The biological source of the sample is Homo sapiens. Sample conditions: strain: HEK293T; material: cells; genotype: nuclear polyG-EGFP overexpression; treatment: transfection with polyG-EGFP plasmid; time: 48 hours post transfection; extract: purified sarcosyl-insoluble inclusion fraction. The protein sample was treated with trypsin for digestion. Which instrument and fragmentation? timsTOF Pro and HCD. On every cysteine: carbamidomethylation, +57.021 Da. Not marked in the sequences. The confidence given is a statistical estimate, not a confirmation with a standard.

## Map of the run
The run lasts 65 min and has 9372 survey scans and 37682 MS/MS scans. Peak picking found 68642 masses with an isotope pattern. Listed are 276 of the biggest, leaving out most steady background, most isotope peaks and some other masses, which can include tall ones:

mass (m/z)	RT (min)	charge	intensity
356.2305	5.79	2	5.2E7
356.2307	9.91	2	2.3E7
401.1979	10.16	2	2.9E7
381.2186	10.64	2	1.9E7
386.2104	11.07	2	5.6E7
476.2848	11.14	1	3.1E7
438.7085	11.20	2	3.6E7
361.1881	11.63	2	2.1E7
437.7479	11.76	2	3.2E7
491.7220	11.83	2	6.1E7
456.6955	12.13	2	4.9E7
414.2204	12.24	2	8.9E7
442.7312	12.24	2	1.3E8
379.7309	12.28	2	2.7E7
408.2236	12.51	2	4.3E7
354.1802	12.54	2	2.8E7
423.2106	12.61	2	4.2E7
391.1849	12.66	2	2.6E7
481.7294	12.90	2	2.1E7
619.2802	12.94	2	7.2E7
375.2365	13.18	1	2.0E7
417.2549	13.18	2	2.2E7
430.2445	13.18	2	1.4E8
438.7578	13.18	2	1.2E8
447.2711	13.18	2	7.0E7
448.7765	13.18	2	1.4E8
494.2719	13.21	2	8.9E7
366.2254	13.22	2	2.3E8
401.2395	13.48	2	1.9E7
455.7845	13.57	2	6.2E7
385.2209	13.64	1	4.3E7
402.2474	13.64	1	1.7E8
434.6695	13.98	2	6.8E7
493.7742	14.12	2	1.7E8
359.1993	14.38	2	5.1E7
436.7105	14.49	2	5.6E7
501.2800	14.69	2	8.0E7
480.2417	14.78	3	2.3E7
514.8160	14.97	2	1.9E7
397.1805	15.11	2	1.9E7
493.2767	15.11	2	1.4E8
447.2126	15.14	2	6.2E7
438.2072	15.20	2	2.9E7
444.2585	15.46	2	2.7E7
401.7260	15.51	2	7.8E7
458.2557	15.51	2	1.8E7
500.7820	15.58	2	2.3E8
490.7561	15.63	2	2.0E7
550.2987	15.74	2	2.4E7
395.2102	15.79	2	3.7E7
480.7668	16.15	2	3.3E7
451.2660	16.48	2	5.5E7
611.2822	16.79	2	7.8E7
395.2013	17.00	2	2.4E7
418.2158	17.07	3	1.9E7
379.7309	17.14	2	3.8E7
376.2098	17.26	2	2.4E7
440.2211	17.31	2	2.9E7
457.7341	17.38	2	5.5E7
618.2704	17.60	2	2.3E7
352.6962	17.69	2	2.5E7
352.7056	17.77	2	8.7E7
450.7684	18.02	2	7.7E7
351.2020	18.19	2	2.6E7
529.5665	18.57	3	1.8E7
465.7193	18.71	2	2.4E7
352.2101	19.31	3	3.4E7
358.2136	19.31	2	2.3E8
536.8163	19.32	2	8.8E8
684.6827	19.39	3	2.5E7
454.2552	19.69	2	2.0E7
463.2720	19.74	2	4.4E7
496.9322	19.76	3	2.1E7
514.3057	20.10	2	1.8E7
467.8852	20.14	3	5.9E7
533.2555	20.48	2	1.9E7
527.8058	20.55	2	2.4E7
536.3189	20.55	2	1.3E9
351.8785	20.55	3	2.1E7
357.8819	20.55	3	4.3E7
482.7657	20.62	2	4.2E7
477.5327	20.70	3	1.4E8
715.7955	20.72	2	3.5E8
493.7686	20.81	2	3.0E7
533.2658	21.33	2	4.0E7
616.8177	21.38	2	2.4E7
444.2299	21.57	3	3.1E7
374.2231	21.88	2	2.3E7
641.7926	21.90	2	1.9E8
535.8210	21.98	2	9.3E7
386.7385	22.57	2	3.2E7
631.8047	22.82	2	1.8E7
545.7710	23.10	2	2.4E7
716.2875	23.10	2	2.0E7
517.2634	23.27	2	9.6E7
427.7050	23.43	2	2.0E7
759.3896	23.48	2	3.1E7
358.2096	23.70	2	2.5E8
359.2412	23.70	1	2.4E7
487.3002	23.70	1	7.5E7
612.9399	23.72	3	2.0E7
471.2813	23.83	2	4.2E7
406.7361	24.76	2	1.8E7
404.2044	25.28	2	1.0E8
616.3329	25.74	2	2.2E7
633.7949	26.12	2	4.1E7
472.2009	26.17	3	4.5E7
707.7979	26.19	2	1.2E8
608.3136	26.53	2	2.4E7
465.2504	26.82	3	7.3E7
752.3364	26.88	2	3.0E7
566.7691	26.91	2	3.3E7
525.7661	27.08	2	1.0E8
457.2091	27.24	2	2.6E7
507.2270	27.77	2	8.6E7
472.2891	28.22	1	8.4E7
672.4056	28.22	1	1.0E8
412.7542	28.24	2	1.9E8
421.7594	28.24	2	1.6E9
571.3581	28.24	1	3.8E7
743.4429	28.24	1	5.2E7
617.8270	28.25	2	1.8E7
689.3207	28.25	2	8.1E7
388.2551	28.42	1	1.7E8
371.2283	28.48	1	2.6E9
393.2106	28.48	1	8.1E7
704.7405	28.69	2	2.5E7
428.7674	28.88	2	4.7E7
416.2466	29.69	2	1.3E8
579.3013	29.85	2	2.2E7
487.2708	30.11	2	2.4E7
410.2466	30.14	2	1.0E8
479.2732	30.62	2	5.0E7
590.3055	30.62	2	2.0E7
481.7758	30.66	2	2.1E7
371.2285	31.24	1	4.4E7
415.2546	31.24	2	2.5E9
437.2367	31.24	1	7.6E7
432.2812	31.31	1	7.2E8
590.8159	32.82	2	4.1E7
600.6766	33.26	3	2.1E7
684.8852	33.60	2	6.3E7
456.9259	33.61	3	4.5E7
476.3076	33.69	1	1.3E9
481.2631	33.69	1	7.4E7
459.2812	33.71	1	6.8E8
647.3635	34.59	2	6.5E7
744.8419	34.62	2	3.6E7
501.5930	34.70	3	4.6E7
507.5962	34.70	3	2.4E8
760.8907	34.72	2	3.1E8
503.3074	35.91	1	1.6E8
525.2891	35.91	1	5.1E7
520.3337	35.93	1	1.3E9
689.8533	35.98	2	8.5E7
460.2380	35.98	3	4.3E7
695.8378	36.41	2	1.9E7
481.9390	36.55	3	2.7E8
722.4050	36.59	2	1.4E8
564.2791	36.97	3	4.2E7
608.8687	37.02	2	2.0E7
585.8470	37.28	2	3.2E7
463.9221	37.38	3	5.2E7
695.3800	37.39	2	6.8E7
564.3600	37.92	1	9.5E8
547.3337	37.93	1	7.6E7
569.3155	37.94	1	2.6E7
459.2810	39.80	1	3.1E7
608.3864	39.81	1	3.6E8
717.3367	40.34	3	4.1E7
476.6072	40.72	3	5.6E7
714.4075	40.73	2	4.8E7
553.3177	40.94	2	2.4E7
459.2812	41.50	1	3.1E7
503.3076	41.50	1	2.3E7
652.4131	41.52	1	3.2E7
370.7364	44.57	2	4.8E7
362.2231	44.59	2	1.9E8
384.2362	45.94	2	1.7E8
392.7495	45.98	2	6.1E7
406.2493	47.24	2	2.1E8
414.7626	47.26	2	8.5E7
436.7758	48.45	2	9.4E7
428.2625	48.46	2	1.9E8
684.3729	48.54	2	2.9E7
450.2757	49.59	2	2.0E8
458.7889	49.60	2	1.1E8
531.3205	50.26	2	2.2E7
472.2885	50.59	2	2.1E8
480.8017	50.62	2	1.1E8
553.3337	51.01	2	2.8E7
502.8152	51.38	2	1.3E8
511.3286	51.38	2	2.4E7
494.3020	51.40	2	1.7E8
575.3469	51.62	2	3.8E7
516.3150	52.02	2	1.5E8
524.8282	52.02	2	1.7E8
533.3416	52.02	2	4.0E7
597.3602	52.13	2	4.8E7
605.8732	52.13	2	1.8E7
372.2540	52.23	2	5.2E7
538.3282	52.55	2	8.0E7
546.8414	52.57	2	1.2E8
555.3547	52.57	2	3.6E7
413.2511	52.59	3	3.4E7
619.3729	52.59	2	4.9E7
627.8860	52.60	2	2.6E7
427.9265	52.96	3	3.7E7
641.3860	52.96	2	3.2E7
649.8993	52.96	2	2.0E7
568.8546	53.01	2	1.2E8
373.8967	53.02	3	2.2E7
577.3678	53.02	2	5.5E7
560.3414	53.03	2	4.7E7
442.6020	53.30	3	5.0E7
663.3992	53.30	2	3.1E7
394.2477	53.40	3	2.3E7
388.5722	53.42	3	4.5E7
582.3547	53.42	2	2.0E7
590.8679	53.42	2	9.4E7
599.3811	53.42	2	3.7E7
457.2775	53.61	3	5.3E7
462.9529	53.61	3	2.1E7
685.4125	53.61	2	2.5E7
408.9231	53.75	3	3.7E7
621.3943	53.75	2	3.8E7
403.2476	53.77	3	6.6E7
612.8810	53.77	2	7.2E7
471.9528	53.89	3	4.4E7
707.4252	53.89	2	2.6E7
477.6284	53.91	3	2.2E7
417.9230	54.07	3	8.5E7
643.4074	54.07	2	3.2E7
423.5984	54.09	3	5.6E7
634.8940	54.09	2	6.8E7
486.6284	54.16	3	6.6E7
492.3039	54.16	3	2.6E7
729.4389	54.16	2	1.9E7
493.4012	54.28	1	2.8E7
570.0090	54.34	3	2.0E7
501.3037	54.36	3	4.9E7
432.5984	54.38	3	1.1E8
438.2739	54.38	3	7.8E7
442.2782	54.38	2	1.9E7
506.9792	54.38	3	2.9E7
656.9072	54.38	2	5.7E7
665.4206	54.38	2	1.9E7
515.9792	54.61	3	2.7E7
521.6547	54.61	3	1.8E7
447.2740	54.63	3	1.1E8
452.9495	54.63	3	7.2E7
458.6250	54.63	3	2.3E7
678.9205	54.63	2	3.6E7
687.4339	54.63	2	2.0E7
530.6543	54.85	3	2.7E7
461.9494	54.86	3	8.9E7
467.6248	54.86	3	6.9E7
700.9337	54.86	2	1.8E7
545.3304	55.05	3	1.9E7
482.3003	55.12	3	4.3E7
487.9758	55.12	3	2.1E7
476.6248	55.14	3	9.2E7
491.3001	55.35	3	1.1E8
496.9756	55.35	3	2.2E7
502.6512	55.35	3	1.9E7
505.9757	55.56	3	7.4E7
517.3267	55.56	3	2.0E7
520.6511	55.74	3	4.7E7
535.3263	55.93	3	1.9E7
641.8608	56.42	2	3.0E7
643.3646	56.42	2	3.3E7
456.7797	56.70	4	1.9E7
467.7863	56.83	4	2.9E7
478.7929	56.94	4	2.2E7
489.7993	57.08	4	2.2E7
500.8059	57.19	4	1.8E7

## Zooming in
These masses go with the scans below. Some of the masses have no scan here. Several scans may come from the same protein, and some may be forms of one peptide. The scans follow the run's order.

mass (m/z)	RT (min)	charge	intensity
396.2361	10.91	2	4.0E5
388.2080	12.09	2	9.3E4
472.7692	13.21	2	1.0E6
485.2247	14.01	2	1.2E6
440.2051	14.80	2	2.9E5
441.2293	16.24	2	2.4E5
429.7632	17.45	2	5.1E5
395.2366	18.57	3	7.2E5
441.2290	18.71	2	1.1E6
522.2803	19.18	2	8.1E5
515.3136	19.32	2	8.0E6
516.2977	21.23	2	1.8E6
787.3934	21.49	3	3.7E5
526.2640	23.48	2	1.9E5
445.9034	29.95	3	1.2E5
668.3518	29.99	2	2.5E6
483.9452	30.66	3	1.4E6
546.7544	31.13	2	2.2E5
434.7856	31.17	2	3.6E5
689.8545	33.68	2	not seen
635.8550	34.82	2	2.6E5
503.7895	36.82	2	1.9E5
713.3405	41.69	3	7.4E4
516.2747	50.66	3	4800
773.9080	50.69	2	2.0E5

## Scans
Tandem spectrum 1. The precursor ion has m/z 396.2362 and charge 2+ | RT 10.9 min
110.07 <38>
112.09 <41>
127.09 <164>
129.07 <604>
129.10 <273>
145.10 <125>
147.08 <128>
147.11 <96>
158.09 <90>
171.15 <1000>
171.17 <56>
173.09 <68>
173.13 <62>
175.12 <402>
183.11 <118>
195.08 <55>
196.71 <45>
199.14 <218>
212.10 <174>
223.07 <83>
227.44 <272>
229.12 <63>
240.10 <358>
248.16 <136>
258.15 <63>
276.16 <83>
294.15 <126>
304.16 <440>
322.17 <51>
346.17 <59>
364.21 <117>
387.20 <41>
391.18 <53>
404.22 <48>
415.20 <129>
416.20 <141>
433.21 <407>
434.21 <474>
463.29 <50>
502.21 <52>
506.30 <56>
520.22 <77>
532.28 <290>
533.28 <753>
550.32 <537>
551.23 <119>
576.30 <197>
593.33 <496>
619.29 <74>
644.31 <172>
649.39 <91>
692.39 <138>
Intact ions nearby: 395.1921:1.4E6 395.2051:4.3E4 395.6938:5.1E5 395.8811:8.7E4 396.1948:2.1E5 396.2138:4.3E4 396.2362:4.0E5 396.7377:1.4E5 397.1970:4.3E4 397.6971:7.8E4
Candidate peptides:
- VVSSK[Carbamyl]TK 0.90
Protein: Nucleolar RNA helicase 2 (DDX21, Q9NR30)
Peak identities: 129.10: y1-H2O | 147.11: y1 | 171.15: a2 | 199.14: b2 | 248.16: y2 | 346.17: int SSK[Carbamyl] | 506.30: y4 | 576.30: y5-NH3 | 593.33: y5 | 692.39: y6

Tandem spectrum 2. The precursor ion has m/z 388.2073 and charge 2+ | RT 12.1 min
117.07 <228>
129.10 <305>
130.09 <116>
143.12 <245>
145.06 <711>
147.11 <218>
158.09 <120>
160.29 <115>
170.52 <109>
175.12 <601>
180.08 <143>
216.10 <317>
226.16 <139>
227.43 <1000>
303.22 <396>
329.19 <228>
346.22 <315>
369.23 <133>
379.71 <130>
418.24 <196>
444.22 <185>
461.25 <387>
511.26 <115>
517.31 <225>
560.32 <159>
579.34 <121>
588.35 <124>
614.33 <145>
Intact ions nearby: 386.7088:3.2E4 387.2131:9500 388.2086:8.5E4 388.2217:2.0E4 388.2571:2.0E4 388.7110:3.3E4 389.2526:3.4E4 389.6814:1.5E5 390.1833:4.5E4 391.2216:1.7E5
Candidate peptides:
- SGAVDK[Carbamyl]R 0.85
Protein: Kinesin-like protein KIF11 (KIF11, P52732)
Peak identities: 117.07: a2 | 145.06: b2 | 158.09: y1-NH3 | 175.12: y1 | 216.10: b3 | 329.19: y2-NH3 | 346.22: y2 | 444.22: y3-NH3 | 461.25: y3 | 560.32: y4 | 614.33: y5-NH3

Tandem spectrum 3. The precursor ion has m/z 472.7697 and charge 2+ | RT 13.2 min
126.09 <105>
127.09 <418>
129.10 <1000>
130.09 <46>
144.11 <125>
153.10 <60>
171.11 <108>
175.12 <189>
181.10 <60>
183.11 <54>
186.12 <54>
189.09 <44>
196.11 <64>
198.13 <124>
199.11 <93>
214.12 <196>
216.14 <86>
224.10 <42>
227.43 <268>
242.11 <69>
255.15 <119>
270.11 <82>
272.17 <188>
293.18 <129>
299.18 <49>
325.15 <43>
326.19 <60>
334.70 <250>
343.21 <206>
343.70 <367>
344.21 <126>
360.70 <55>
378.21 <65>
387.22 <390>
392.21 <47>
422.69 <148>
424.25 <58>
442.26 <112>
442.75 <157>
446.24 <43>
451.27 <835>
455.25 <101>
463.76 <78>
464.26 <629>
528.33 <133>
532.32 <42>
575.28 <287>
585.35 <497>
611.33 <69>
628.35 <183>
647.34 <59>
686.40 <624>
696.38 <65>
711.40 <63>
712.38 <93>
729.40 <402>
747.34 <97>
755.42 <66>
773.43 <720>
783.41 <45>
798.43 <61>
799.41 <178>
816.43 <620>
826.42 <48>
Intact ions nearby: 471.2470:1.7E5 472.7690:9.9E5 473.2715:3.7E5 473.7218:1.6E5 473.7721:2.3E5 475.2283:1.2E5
Candidate peptides: unidentified

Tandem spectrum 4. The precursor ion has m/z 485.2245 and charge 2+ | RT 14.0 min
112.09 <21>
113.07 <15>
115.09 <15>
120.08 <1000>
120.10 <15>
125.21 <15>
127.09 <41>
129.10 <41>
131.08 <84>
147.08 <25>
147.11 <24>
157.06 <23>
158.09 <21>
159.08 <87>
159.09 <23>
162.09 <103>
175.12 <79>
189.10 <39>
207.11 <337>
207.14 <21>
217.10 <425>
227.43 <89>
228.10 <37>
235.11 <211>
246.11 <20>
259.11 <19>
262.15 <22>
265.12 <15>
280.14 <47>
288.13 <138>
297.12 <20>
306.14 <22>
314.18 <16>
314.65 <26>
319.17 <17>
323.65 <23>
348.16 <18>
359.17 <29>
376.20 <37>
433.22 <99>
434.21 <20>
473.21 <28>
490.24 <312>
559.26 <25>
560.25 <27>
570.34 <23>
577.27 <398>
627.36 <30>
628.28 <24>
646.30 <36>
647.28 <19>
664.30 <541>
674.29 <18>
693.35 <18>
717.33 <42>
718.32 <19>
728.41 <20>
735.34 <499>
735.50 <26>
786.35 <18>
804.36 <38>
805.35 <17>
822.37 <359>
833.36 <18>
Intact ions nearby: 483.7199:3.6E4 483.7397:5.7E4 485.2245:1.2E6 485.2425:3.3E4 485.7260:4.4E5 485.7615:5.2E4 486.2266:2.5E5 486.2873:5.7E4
Candidate peptides:
- FSASSGGGGSR 0.99
Protein: Eukaryotic translation initiation factor 4 gamma 2 (EIF4G2, P78344)
Peak identities: 112.09: Imm-R-NH3 | 120.08: Imm-F | 131.08: int SA-CO | 158.09: y1-NH3 | 159.08: int SA | 175.12: y1 | 207.11: a2 | 217.10: b2-H2O | 228.10: int SAS-H2O | 235.11: b2 | 246.11: int SAS | 262.15: y2 | 280.14: y7-H2O++ | 288.13: b3-H2O | 306.14: b3 | 319.17: y3 | 323.65: y8-H2O++ | 359.17: y4-NH3 | 376.20: y4 | 433.22: y5 | 473.21: y6-NH3 | 490.24: y6 | 559.26: y7-H2O | 577.27: y7 | 646.30: y8-H2O | 647.28: y8-NH3 | 664.30: y8 | 717.33: y9-H2O | 735.34: y9 | 804.36: y10-H2O | 805.35: y10-NH3 | 822.37: y10

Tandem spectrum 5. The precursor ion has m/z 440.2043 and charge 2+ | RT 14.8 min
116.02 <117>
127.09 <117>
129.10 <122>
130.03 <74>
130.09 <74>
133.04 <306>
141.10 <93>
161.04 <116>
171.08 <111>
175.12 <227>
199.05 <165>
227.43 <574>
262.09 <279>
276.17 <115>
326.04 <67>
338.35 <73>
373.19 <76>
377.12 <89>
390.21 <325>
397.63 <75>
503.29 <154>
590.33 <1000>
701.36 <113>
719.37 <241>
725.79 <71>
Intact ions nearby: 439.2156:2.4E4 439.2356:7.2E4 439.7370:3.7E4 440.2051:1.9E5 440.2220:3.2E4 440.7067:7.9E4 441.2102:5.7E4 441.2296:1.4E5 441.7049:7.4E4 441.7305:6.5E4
Candidate peptides:
- CESLNTR 0.99
Protein: Kinesin-like protein KIF11 (KIF11, P52732)
Peak identities: 133.04: a1 | 175.12: y1 | 262.09: a2 | 276.17: y2 | 373.19: y3-NH3 | 377.12: b3 | 390.21: y3 | 503.29: y4 | 590.33: y5 | 701.36: y6-H2O | 719.37: y6

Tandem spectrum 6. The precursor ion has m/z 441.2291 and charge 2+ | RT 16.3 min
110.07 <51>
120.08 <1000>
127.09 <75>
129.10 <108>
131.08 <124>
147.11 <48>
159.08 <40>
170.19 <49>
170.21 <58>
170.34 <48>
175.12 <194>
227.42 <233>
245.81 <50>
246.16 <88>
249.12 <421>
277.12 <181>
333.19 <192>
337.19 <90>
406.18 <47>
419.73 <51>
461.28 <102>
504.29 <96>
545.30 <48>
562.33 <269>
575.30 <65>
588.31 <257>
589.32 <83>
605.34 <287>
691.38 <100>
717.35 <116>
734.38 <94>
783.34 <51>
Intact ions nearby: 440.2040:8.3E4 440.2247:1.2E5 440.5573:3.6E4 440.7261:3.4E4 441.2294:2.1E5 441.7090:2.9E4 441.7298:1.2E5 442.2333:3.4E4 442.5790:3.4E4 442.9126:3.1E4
Candidate peptides:
- FETK[Carbamyl]SAR 0.90
Protein: Coatomer subunit alpha (COPA, P53621)
Peak identities: 120.08: Imm-F | 131.08: int SA-CO | 159.08: int SA | 175.12: y1 | 246.16: y2 | 249.12: a2 | 277.12: b2 | 333.19: y3 | 504.29: y4 | 588.31: y5-NH3 | 605.34: y5 | 717.35: y6-NH3 | 734.38: y6

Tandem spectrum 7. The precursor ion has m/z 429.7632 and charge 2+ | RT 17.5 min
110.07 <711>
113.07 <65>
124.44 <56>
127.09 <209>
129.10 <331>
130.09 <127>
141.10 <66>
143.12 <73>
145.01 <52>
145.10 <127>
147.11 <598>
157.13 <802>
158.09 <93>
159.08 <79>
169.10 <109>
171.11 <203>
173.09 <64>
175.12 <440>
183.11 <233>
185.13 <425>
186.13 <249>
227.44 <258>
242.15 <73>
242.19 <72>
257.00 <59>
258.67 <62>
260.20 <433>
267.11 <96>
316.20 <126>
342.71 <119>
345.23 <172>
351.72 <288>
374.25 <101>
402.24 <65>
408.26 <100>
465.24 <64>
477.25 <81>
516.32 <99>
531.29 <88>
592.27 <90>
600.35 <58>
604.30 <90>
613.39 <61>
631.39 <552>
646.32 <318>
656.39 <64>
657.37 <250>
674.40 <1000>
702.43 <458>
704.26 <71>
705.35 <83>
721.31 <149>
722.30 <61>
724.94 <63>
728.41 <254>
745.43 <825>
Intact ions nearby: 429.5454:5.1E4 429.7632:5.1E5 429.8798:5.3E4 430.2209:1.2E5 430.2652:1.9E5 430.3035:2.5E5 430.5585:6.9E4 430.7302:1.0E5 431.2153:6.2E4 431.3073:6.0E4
Candidate peptides:
- IAGTK[Carbamyl]AVR 0.90
Protein: Sideroflexin-4 (SFXN4, Q6P4A7)
Peak identities: 157.13: a2 | 158.09: y1-NH3 | 175.12: y1 | 185.13: b2 | 242.15: b3 | 258.67: y4++ | 345.23: y3 | 516.32: y4 | 600.35: y5-NH3 | 656.39: y6-H2O | 657.37: y6-NH3 | 674.40: y6 | 728.41: y7-NH3 | 745.43: y7

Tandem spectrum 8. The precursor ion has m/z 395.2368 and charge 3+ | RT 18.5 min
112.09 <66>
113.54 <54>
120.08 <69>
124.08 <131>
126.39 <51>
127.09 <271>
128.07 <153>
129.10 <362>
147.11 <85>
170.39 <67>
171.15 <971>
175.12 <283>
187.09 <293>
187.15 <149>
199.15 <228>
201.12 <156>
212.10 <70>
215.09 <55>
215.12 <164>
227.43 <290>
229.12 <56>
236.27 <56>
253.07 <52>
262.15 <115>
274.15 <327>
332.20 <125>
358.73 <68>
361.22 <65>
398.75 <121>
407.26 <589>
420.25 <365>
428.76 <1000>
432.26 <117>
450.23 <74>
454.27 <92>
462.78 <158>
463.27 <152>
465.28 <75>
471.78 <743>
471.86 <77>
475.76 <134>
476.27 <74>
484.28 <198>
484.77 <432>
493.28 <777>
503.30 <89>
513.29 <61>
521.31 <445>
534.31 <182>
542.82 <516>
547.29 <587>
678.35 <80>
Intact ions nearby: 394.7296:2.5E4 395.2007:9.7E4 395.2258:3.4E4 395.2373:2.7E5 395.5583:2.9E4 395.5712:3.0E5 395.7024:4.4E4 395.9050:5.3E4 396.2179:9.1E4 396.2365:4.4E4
Candidate peptides:
- VVEPK[Carbamyl]RAVSR 0.60
Protein: Heterogeneous nuclear ribonucleoprotein A3 (HNRNPA3, P51991) (or a close relative), if the peptide is right
Peak identities: 112.09: Imm-R-NH3 | 171.15: a2 | 175.12: y1 | 199.15: b2 | 201.12: int VE-CO | 229.12: int VE | 262.15: y2 | 361.22: y3 | 420.25: y7-NH3++ | 428.76: y7++ | 432.26: y4 | 484.28: y8-H2O++ | 484.77: y8-NH3++ | 493.28: y8++ | 534.31: y9-NH3++ | 542.82: y9++

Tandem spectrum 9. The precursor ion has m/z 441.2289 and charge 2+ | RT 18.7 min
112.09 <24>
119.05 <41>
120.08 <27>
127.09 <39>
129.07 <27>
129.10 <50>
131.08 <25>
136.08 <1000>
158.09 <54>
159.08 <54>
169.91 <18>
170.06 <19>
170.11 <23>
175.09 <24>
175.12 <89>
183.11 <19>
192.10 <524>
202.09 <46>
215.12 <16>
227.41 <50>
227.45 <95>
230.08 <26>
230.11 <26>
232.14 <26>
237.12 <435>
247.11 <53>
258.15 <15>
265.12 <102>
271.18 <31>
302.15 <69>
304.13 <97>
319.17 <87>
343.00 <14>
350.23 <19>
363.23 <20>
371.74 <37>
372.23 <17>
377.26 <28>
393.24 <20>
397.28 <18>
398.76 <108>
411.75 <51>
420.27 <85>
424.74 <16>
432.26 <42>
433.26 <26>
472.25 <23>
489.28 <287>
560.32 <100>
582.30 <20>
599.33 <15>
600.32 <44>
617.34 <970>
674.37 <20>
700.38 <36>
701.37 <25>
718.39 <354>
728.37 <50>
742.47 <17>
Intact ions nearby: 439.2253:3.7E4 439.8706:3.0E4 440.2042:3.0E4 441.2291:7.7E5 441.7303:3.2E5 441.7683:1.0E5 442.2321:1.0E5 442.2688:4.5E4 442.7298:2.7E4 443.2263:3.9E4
Candidate peptides:
- YTGAGLSGR 0.99
Protein: Cleavage stimulation factor subunit 1 (CSTF1, Q05048)
Peak identities: 112.09: Imm-R-NH3 | 129.07: int GA | 131.08: int TG-CO | 136.08: Imm-Y | 158.09: y1-NH3 | 159.08: int TG | 175.12: y1 | 215.12: y2-NH3 | 230.11: int TGA | 232.14: y2 | 237.12: a2 | 247.11: b2-H2O | 258.15: int GLS | 265.12: b2 | 302.15: y3-NH3 | 304.13: b3-H2O | 319.17: y3 | 432.26: y4 | 472.25: y5-NH3 | 489.28: y5 | 560.32: y6 | 599.33: y7-H2O | 600.32: y7-NH3 | 617.34: y7 | 700.38: y8-H2O | 718.39: y8

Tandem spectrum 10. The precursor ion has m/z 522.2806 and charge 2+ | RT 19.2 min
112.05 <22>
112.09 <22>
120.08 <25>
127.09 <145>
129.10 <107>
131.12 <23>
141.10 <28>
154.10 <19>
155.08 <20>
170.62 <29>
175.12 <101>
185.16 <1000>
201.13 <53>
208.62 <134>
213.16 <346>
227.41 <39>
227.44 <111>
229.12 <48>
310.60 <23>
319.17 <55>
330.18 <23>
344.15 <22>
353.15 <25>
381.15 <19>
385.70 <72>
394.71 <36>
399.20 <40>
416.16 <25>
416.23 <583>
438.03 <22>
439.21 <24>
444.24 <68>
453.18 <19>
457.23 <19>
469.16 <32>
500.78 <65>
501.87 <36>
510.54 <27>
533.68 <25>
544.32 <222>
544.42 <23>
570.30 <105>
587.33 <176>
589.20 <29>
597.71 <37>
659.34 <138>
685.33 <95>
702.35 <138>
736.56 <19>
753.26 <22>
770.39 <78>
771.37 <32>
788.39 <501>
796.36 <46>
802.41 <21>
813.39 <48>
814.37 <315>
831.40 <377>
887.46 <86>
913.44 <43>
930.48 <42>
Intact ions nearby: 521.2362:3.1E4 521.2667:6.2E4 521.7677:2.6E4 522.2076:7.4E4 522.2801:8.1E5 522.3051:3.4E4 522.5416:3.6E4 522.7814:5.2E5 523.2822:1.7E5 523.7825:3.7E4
Candidate peptides:
- LVEDK[Carbamyl]PGSR 0.90
Protein: Serine/arginine-rich splicing factor 4 (SRSF4, Q08170)
Peak identities: 112.09: Imm-R-NH3 | 127.09: int PG-CO | 155.08: int PG | 175.12: y1 | 185.16: a2 | 201.13: int VE-CO | 208.62: y4++ | 213.16: b2 | 229.12: int VE | 319.17: y3 | 344.15: int VED | 399.20: y4-NH3 | 416.23: y4 | 439.21: b4-H2O | 457.23: b4 | 570.30: y5-NH3 | 587.33: y5 | 685.33: y6-NH3 | 702.35: y6 | 813.39: y7-H2O | 814.37: y7-NH3 | 831.40: y7 | 913.44: y8-NH3 | 930.48: y8

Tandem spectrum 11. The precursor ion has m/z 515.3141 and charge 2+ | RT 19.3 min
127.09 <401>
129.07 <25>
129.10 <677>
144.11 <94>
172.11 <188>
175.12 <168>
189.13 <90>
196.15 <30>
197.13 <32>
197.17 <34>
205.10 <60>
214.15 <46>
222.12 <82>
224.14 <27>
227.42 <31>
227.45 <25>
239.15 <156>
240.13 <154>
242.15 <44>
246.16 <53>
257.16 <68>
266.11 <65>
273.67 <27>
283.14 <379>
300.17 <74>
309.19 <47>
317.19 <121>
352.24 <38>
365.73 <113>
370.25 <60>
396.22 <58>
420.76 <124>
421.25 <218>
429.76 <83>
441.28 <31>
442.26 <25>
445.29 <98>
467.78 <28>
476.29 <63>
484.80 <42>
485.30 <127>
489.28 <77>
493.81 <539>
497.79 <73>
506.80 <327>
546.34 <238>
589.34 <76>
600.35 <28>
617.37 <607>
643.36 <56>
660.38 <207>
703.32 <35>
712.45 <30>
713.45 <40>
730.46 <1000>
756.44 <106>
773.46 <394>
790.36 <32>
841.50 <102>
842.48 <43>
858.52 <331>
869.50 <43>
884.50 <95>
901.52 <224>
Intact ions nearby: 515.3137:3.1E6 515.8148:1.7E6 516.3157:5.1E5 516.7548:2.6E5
Candidate peptides:
- KQRIEISR 0.65
- KQIREISR 0.25
Protein: Glutamate receptor 2 (GRIA2, P42262), if the peptide is right
Peak identities (first sequence): 175.12: y1 | 239.15: b2-H2O | 240.13: b2-NH3 | 257.16: b2 | 442.26: y7-H2O++ | 506.80: prec-NH3++ | 756.44: y6-NH3 | 773.46: y6 | 884.50: y7-NH3 | 901.52: y7

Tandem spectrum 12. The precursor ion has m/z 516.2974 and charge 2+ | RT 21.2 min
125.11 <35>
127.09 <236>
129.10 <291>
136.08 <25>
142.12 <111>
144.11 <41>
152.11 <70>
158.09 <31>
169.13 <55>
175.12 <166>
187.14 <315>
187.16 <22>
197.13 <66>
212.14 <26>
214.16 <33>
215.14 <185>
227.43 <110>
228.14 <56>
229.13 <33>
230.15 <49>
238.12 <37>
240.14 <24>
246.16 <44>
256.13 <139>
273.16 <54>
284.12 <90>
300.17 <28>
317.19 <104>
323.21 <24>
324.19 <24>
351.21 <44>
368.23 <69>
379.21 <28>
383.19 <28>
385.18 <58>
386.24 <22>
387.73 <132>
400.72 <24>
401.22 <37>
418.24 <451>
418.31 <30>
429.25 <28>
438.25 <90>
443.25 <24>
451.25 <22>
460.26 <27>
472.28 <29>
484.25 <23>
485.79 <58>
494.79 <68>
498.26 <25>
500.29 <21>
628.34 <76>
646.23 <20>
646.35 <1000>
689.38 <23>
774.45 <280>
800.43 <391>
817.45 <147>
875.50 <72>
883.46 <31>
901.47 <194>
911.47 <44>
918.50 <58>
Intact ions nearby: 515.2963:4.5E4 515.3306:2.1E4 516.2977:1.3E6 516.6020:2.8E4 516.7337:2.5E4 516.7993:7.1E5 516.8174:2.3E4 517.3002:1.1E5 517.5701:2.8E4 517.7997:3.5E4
Candidate peptides:
- LTK[Carbamyl]EVTAAR 0.80
- [Carbamyl]-LTKEVTAAR 0.10
Protein: Pre-mRNA-processing factor 19 (PRPF19, Q9UMS4)
Peak identities (first sequence): 158.09: y1-NH3 | 175.12: y1 | 187.14: a2 | 197.13: b2-H2O | 215.14: b2 | 229.13: y2-NH3 | 246.16: y2 | 273.16: int TK[Carbamyl] | 300.17: y3-NH3 | 317.19: y3 | 368.23: b3-H2O | 386.24: b3 | 400.72: y7-NH3++ | 401.22: y4-NH3 | 418.24: y4 | 498.26: b4-NH3 | 500.29: y5-NH3 | 628.34: y6-H2O | 646.35: y6 | 800.43: y7-NH3 | 817.45: y7 | 901.47: y8-NH3 | 918.50: y8

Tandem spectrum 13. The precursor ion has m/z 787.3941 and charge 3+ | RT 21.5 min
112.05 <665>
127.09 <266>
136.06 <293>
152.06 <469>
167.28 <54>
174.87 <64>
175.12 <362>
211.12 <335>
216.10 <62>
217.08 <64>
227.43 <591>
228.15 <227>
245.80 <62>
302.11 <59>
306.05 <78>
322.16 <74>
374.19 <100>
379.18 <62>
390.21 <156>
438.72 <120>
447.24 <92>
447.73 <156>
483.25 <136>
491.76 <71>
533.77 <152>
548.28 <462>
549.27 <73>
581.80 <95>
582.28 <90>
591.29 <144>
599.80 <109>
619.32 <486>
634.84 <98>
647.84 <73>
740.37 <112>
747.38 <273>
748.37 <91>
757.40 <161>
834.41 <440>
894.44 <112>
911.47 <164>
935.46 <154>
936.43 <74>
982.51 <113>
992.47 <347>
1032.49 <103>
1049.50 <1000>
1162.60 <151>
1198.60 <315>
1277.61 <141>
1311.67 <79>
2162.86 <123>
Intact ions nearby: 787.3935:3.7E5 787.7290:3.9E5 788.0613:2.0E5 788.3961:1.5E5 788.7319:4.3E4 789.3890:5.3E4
Candidate peptides:
- ARPPSGSSK[Carbamyl]ATDLGGTSQAGTSQR 0.90
Protein: Zinc finger CCCH-type antiviral protein 1 (ZC3HAV1, Q7Z2W4)
Peak identities: 175.12: y1 | 211.12: b2-NH3 | 216.10: int SQ | 217.08: int TD | 228.15: b2 | 374.19: y7++ | 390.21: y3 | 447.24: b9-H2O++ | 447.73: b9-NH3++ | 483.25: b10-NH3++ | 491.76: b10++ | 533.77: b11-NH3++ | 548.28: y5 | 549.27: b6-NH3 | 581.80: y12++ | 591.29: b12-NH3++ | 599.80: b12++ | 619.32: y6 | 647.84: b13-NH3++ | 740.37: b8 | 747.38: y7 | 834.41: y8 | 894.44: b9-NH3 | 911.47: b9 | 935.46: y9 | 982.51: b10 | 992.47: y10 | 1049.50: y11 | 1162.60: y12 | 1198.60: b12 | 1277.61: y13 | 1311.67: b13

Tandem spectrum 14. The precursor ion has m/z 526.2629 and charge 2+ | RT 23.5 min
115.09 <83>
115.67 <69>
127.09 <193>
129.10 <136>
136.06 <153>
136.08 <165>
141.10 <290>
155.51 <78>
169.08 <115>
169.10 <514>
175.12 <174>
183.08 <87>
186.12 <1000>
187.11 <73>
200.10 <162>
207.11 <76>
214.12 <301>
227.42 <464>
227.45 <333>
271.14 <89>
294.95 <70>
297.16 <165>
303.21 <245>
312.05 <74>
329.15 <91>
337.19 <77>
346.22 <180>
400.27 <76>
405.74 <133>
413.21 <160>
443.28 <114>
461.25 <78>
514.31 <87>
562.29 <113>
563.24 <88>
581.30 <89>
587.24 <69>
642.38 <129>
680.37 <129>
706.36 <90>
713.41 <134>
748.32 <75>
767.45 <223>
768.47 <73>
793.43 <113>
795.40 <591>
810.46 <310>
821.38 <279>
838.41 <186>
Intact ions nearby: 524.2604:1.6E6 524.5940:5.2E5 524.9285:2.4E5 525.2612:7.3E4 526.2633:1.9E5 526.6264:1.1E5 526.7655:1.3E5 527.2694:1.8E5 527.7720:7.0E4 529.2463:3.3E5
Candidate peptides:
- NVDVYDK[Carbamyl]R 0.85
Protein: Eukaryotic translation initiation factor 4 gamma 2 (EIF4G2, P78344)
Peak identities: 136.08: Imm-Y | 175.12: y1 | 186.12: a2 | 214.12: b2 | 329.15: b3 | 346.22: y2 | 461.25: y3 | 706.36: y5-NH3 | 821.38: y6-NH3 | 838.41: y6

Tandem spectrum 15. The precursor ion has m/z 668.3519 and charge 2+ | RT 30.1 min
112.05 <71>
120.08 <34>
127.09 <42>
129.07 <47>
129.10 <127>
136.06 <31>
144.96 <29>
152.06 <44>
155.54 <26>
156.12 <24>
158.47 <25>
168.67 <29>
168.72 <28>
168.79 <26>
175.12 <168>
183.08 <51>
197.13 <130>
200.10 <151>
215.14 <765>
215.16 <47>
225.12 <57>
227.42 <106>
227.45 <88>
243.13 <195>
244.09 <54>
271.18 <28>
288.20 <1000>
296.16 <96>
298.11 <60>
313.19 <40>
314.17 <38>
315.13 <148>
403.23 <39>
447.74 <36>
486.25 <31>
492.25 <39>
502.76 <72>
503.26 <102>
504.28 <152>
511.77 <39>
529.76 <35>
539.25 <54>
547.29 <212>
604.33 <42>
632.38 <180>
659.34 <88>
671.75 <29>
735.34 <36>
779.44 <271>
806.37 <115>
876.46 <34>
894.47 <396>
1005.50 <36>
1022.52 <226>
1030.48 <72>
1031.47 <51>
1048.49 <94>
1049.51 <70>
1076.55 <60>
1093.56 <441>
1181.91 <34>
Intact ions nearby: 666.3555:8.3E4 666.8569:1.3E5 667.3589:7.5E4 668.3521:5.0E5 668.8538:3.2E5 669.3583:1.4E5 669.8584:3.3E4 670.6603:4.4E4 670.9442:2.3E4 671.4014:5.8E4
Candidate peptides:
- EIAQDFKTDLR 0.99
Protein: Histone H3.3 (H3-3A, P84243) (or a close relative)
Peak identities: 120.08: Imm-F | 175.12: y1 | 200.10: int AQ | 215.14: a2 | 225.12: b2-H2O | 243.13: b2 | 244.09: int QD | 271.18: y2-NH3 | 288.20: y2 | 296.16: b3-H2O | 313.19: int IAQ | 314.17: b3 | 315.13: int AQD | 403.23: y3 | 447.74: y7++ | 492.25: int DFKT | 502.76: y8-H2O++ | 503.26: y8-NH3++ | 504.28: y4 | 511.77: y8++ | 539.25: b5-H2O | 547.29: y9++ | 632.38: y5 | 659.34: prec-H2O++ | 779.44: y6 | 876.46: y7-H2O | 894.47: y7 | 1005.50: y8-NH3 | 1022.52: y8 | 1030.48: b9-H2O | 1031.47: b9-NH3 | 1048.49: b9 | 1093.56: y9

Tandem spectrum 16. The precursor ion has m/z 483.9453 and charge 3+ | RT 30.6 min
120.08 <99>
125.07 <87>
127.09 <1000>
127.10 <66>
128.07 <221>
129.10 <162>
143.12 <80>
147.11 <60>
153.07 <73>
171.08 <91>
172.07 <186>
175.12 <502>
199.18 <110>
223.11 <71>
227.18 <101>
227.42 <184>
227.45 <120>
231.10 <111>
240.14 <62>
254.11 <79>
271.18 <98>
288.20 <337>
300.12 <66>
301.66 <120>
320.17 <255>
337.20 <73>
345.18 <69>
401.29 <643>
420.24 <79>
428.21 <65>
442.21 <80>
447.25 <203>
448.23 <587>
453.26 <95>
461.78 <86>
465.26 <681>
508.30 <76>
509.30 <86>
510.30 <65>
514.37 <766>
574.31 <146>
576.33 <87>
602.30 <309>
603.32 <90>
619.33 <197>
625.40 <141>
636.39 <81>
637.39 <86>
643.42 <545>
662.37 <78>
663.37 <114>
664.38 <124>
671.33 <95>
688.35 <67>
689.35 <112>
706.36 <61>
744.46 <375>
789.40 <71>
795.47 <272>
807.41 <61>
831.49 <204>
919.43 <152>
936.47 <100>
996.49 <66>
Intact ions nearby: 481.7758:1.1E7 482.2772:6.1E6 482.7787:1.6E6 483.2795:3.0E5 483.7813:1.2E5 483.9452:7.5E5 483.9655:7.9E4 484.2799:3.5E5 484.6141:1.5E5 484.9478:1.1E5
Candidate peptides:
- RYQK[Carbamyl]STELLIR 0.90
Protein: Histone H3.3 (H3-3A, P84243) (or a close relative)
Peak identities: 175.12: y1 | 199.18: int LL-CO | 227.18: int LL | 231.10: int TE | 271.18: y2-NH3 | 288.20: y2 | 301.66: b4-NH3++ | 320.17: b2 | 401.29: y3 | 420.24: a3 | 448.23: b3 | 514.37: y4 | 602.30: b4-NH3 | 619.33: b4 | 625.40: y5-H2O | 643.42: y5 | 688.35: b5-H2O | 689.35: b5-NH3 | 706.36: b5 | 744.46: y6 | 789.40: b6-H2O | 807.41: b6 | 831.49: y7 | 919.43: b7-NH3 | 936.47: b7

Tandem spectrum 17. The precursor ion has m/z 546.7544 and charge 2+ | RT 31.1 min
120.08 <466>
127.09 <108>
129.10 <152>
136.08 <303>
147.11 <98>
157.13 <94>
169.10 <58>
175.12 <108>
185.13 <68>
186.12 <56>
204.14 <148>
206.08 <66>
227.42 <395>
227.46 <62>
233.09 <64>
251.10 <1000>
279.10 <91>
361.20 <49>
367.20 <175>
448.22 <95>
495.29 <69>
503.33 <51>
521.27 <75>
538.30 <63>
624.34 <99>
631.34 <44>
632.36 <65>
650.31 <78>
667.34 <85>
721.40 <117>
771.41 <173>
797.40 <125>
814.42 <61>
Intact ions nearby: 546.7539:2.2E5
Candidate peptides:
- DYFEK[Carbamyl]YGK 0.90
Protein: Heterogeneous nuclear ribonucleoprotein A3 (HNRNPA3, P51991)
Peak identities: 120.08: Imm-F | 129.10: y1-H2O | 136.08: Imm-Y | 147.11: y1 | 186.12: y2-H2O | 204.14: y2 | 251.10: a2 | 279.10: b2 | 367.20: y3 | 448.22: int FEK[Carbamyl] | 521.27: y4-NH3 | 538.30: y4 | 650.31: y5-NH3 | 667.34: y5 | 797.40: y6-NH3 | 814.42: y6

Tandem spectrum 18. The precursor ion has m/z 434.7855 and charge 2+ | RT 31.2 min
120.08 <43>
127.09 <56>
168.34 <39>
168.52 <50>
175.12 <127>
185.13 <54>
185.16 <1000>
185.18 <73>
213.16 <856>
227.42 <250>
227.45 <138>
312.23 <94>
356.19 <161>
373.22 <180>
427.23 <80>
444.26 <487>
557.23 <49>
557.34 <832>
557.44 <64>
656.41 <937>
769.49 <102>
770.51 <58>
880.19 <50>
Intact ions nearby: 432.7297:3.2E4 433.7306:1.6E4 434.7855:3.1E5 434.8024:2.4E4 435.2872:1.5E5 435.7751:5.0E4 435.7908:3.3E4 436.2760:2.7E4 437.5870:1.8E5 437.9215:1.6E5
Candidate peptides:
- VLVLAPTR 0.99
Protein: Nucleolar RNA helicase 2 (DDX21, Q9NR30) (or a close relative)
Peak identities: 175.12: y1 | 185.16: a2 | 213.16: b2 | 312.23: b3 | 356.19: y3-NH3 | 373.22: y3 | 427.23: y4-NH3 | 444.26: y4 | 557.34: y5 | 656.41: y6 | 769.49: y7

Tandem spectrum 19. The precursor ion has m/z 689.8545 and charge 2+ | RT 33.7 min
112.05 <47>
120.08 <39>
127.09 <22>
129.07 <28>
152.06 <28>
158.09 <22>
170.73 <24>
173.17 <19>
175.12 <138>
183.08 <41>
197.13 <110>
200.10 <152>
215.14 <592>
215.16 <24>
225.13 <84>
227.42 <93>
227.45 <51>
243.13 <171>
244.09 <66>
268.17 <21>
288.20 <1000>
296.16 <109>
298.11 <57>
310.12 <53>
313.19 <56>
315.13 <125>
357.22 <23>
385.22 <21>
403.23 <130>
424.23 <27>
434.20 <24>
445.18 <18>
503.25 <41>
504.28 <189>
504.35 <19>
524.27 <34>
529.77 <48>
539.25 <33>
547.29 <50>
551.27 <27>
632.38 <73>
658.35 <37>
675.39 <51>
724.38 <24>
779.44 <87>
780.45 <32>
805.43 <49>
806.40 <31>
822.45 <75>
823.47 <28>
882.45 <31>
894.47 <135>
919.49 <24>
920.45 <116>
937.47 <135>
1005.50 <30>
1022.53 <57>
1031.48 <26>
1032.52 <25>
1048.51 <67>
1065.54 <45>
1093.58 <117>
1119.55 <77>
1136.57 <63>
Against scan 15, the neutral mass is about 43.01 Da heavier. Shared peaks include that scan's b2, y1, y2, y3 and y4. Moved by the same mass: that scan's y5 to 675.39, y6 to 822.45, y7 to 937.47, y8 to 1065.54, y9 to 1136.57.
Candidate peptides:
- EIAQDFK[Carbamyl]TDLR 0.90
Protein: Histone H3.3 (H3-3A, P84243) (or a close relative)
Peak identities: 120.08: Imm-F | 158.09: y1-NH3 | 175.12: y1 | 200.10: int AQ | 215.14: a2 | 225.13: b2-H2O | 243.13: b2 | 244.09: int QD | 288.20: y2 | 296.16: b3-H2O | 313.19: int IAQ | 315.13: int AQD | 385.22: y3-H2O | 403.23: y3 | 424.23: b4-H2O | 434.20: int DFK[Carbamyl] | 504.28: y4 | 524.27: y8-H2O++ | 539.25: b5-H2O | 658.35: y5-NH3 | 675.39: y5 | 805.43: y6-NH3 | 822.45: y6 | 920.45: y7-NH3 | 937.47: y7 | 1048.51: y8-NH3 | 1065.54: y8 | 1119.55: y9-NH3 | 1136.57: y9

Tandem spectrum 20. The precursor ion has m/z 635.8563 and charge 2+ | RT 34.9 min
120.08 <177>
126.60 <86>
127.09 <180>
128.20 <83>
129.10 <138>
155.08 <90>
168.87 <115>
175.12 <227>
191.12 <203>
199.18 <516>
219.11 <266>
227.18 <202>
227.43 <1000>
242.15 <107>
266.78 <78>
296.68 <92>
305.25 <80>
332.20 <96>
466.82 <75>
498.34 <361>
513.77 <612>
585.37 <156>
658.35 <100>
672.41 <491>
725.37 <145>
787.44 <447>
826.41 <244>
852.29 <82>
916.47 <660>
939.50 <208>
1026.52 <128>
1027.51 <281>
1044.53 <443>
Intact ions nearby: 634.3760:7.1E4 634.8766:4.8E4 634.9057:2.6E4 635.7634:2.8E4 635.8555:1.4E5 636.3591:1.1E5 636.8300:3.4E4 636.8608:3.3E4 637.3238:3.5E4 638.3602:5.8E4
Candidate peptides:
- LLQEDSSPLLR 0.99
Protein: Probable ATP-dependent RNA helicase DDX41 (DDX41, Q9UJV9)
Peak identities: 175.12: y1 | 199.18: a2 | 227.18: b2 | 242.15: int LQ | 498.34: y4 | 513.77: y9-H2O++ | 585.37: y5 | 672.41: y6 | 787.44: y7 | 916.47: y8 | 1026.52: y9-H2O | 1027.51: y9-NH3 | 1044.53: y9

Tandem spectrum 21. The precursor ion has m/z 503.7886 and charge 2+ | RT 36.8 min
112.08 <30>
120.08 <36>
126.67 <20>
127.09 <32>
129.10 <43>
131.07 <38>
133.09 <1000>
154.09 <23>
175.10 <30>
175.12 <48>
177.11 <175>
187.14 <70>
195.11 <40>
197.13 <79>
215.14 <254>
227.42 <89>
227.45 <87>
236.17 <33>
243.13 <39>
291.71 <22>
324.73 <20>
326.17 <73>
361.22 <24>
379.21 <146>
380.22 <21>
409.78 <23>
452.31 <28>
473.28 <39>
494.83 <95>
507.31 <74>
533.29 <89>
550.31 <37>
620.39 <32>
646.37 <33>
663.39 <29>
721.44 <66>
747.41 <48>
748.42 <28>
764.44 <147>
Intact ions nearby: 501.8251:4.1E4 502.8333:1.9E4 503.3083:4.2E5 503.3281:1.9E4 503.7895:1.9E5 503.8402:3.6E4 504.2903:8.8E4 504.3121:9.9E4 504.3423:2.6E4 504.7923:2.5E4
Candidate peptides:
- EITLK[Carbamyl]GFR 0.90
Protein: Nucleolar RNA helicase 2 (DDX21, Q9NR30) (or a close relative)
Peak identities: 120.08: Imm-F | 175.12: y1 | 215.14: a2 | 243.13: b2 | 326.17: b3-H2O | 379.21: y3 | 533.29: y4-NH3 | 550.31: y4 | 646.37: y5-NH3 | 663.39: y5 | 764.44: y6

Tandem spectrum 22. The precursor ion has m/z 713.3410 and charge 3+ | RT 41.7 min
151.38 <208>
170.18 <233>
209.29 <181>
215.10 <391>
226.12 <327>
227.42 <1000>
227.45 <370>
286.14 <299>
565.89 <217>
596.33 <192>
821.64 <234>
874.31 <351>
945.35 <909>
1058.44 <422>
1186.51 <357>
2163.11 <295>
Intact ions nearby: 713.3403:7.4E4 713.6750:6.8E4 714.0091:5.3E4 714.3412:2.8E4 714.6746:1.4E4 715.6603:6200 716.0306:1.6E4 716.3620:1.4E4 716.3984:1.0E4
Candidate peptides:
- VDALSPQLQQLACECYSR 0.90
Protein: Proline-, glutamic acid- and leucine-rich protein 1 (PELP1, Q8IZL8)
Peak identities: 215.10: b2 | 226.12: int PQ | 286.14: b3 | 874.31: y6 | 945.35: y7 | 1058.44: y8 | 1186.51: y9

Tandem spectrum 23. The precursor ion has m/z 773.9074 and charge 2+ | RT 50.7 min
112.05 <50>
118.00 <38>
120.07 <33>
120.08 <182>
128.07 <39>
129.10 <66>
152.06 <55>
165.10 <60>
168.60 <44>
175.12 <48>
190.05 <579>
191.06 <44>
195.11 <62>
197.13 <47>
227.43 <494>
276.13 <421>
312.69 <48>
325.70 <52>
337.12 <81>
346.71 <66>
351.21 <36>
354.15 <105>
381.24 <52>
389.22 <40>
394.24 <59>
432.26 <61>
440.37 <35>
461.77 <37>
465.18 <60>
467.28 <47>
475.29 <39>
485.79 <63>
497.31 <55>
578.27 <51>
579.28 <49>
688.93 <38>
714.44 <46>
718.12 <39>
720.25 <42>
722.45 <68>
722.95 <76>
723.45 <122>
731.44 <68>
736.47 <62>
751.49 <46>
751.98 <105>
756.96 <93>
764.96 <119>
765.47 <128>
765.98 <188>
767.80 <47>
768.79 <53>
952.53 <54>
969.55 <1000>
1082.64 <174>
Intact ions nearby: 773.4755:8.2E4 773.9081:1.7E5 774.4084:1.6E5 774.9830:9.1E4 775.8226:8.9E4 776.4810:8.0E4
Candidate peptides:
- [Acetyl]-M[Oxidation]FQLPVNNLGSLR 0.99
Protein: Activity-dependent neuroprotector homeobox protein (ADNP, Q9H2P0)
Peak identities: 120.08: Imm-F | 175.12: y1 | 190.05: b1 | 337.12: b2 | 389.22: int FQL | 432.26: y4 | 465.18: b3 | 578.27: b4 | 952.53: y9-NH3 | 969.55: y9 | 1082.64: y10

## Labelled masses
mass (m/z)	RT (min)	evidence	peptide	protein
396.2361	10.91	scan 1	VVSSK[Carbamyl]TK	DDX21
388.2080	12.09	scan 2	SGAVDK[Carbamyl]R	KIF11
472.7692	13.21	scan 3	not assigned	-
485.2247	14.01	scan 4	FSASSGGGGSR	EIF4G2
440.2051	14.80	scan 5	CESLNTR	KIF11
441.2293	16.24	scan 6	FETK[Carbamyl]SAR	COPA
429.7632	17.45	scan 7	IAGTK[Carbamyl]AVR	SFXN4
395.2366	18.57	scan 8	VVEPK[Carbamyl]RAVSR (uncertain)	HNRNPA3 (or a close relative), if the peptide is right
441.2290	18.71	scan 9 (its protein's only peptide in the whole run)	YTGAGLSGR	CSTF1 (rests on one peptide)
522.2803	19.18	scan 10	LVEDK[Carbamyl]PGSR	SRSF4
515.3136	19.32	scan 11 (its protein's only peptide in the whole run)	KQRIEISR (uncertain)	GRIA2, if the peptide is right (rests on one peptide)
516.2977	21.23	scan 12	LTK[Carbamyl]EVTAAR (site uncertain)	PRPF19
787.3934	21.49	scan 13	ARPPSGSSK[Carbamyl]ATDLGGTSQAGTSQR	ZC3HAV1
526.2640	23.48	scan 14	NVDVYDK[Carbamyl]R	EIF4G2
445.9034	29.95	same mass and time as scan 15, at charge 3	EIAQDFKTDLR	H3-3A (or a close relative)
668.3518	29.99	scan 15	EIAQDFKTDLR	H3-3A (or a close relative)
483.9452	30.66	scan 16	RYQK[Carbamyl]STELLIR	H3-3A (or a close relative)
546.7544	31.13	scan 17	DYFEK[Carbamyl]YGK	HNRNPA3
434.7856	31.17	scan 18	VLVLAPTR	DDX21 (or a close relative)
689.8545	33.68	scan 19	EIAQDFK[Carbamyl]TDLR	H3-3A (or a close relative)
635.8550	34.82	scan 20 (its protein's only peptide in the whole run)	LLQEDSSPLLR	DDX41 (rests on one peptide)
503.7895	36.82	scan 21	EITLK[Carbamyl]GFR	DDX21 (or a close relative)
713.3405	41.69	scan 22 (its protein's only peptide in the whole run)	VDALSPQLQQLACECYSR	PELP1 (rests on one peptide)
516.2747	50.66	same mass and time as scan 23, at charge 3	[Acetyl]-M[Oxidation]FQLPVNNLGSLR	ADNP
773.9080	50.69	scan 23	[Acetyl]-M[Oxidation]FQLPVNNLGSLR	ADNP

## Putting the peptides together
- Scans 1, 18 and 21: 3 peptides of Nucleolar RNA helicase 2 (DDX21, Q9NR30). These scans cover residues 106-112, 263-270 and 477-484 of its 783 residues. 2 of the peptides could also come from a close relative.
- Scans 2 and 5: 2 peptides of Kinesin-like protein KIF11 (KIF11, P52732). These scans cover residues 275-281 and 819-825 of its 1056 residues.
- Scans 4 and 14: 2 peptides of Eukaryotic translation initiation factor 4 gamma 2 (EIF4G2, P78344). These scans cover residues 13-23 and 181-188 of its 907 residues.
- Scans 15, 16 and 19: 2 peptides of Histone H3.3 (H3-3A, P84243). These scans cover residues 54-64 and 74-84 of its 136 residues. Each could also come from a close relative.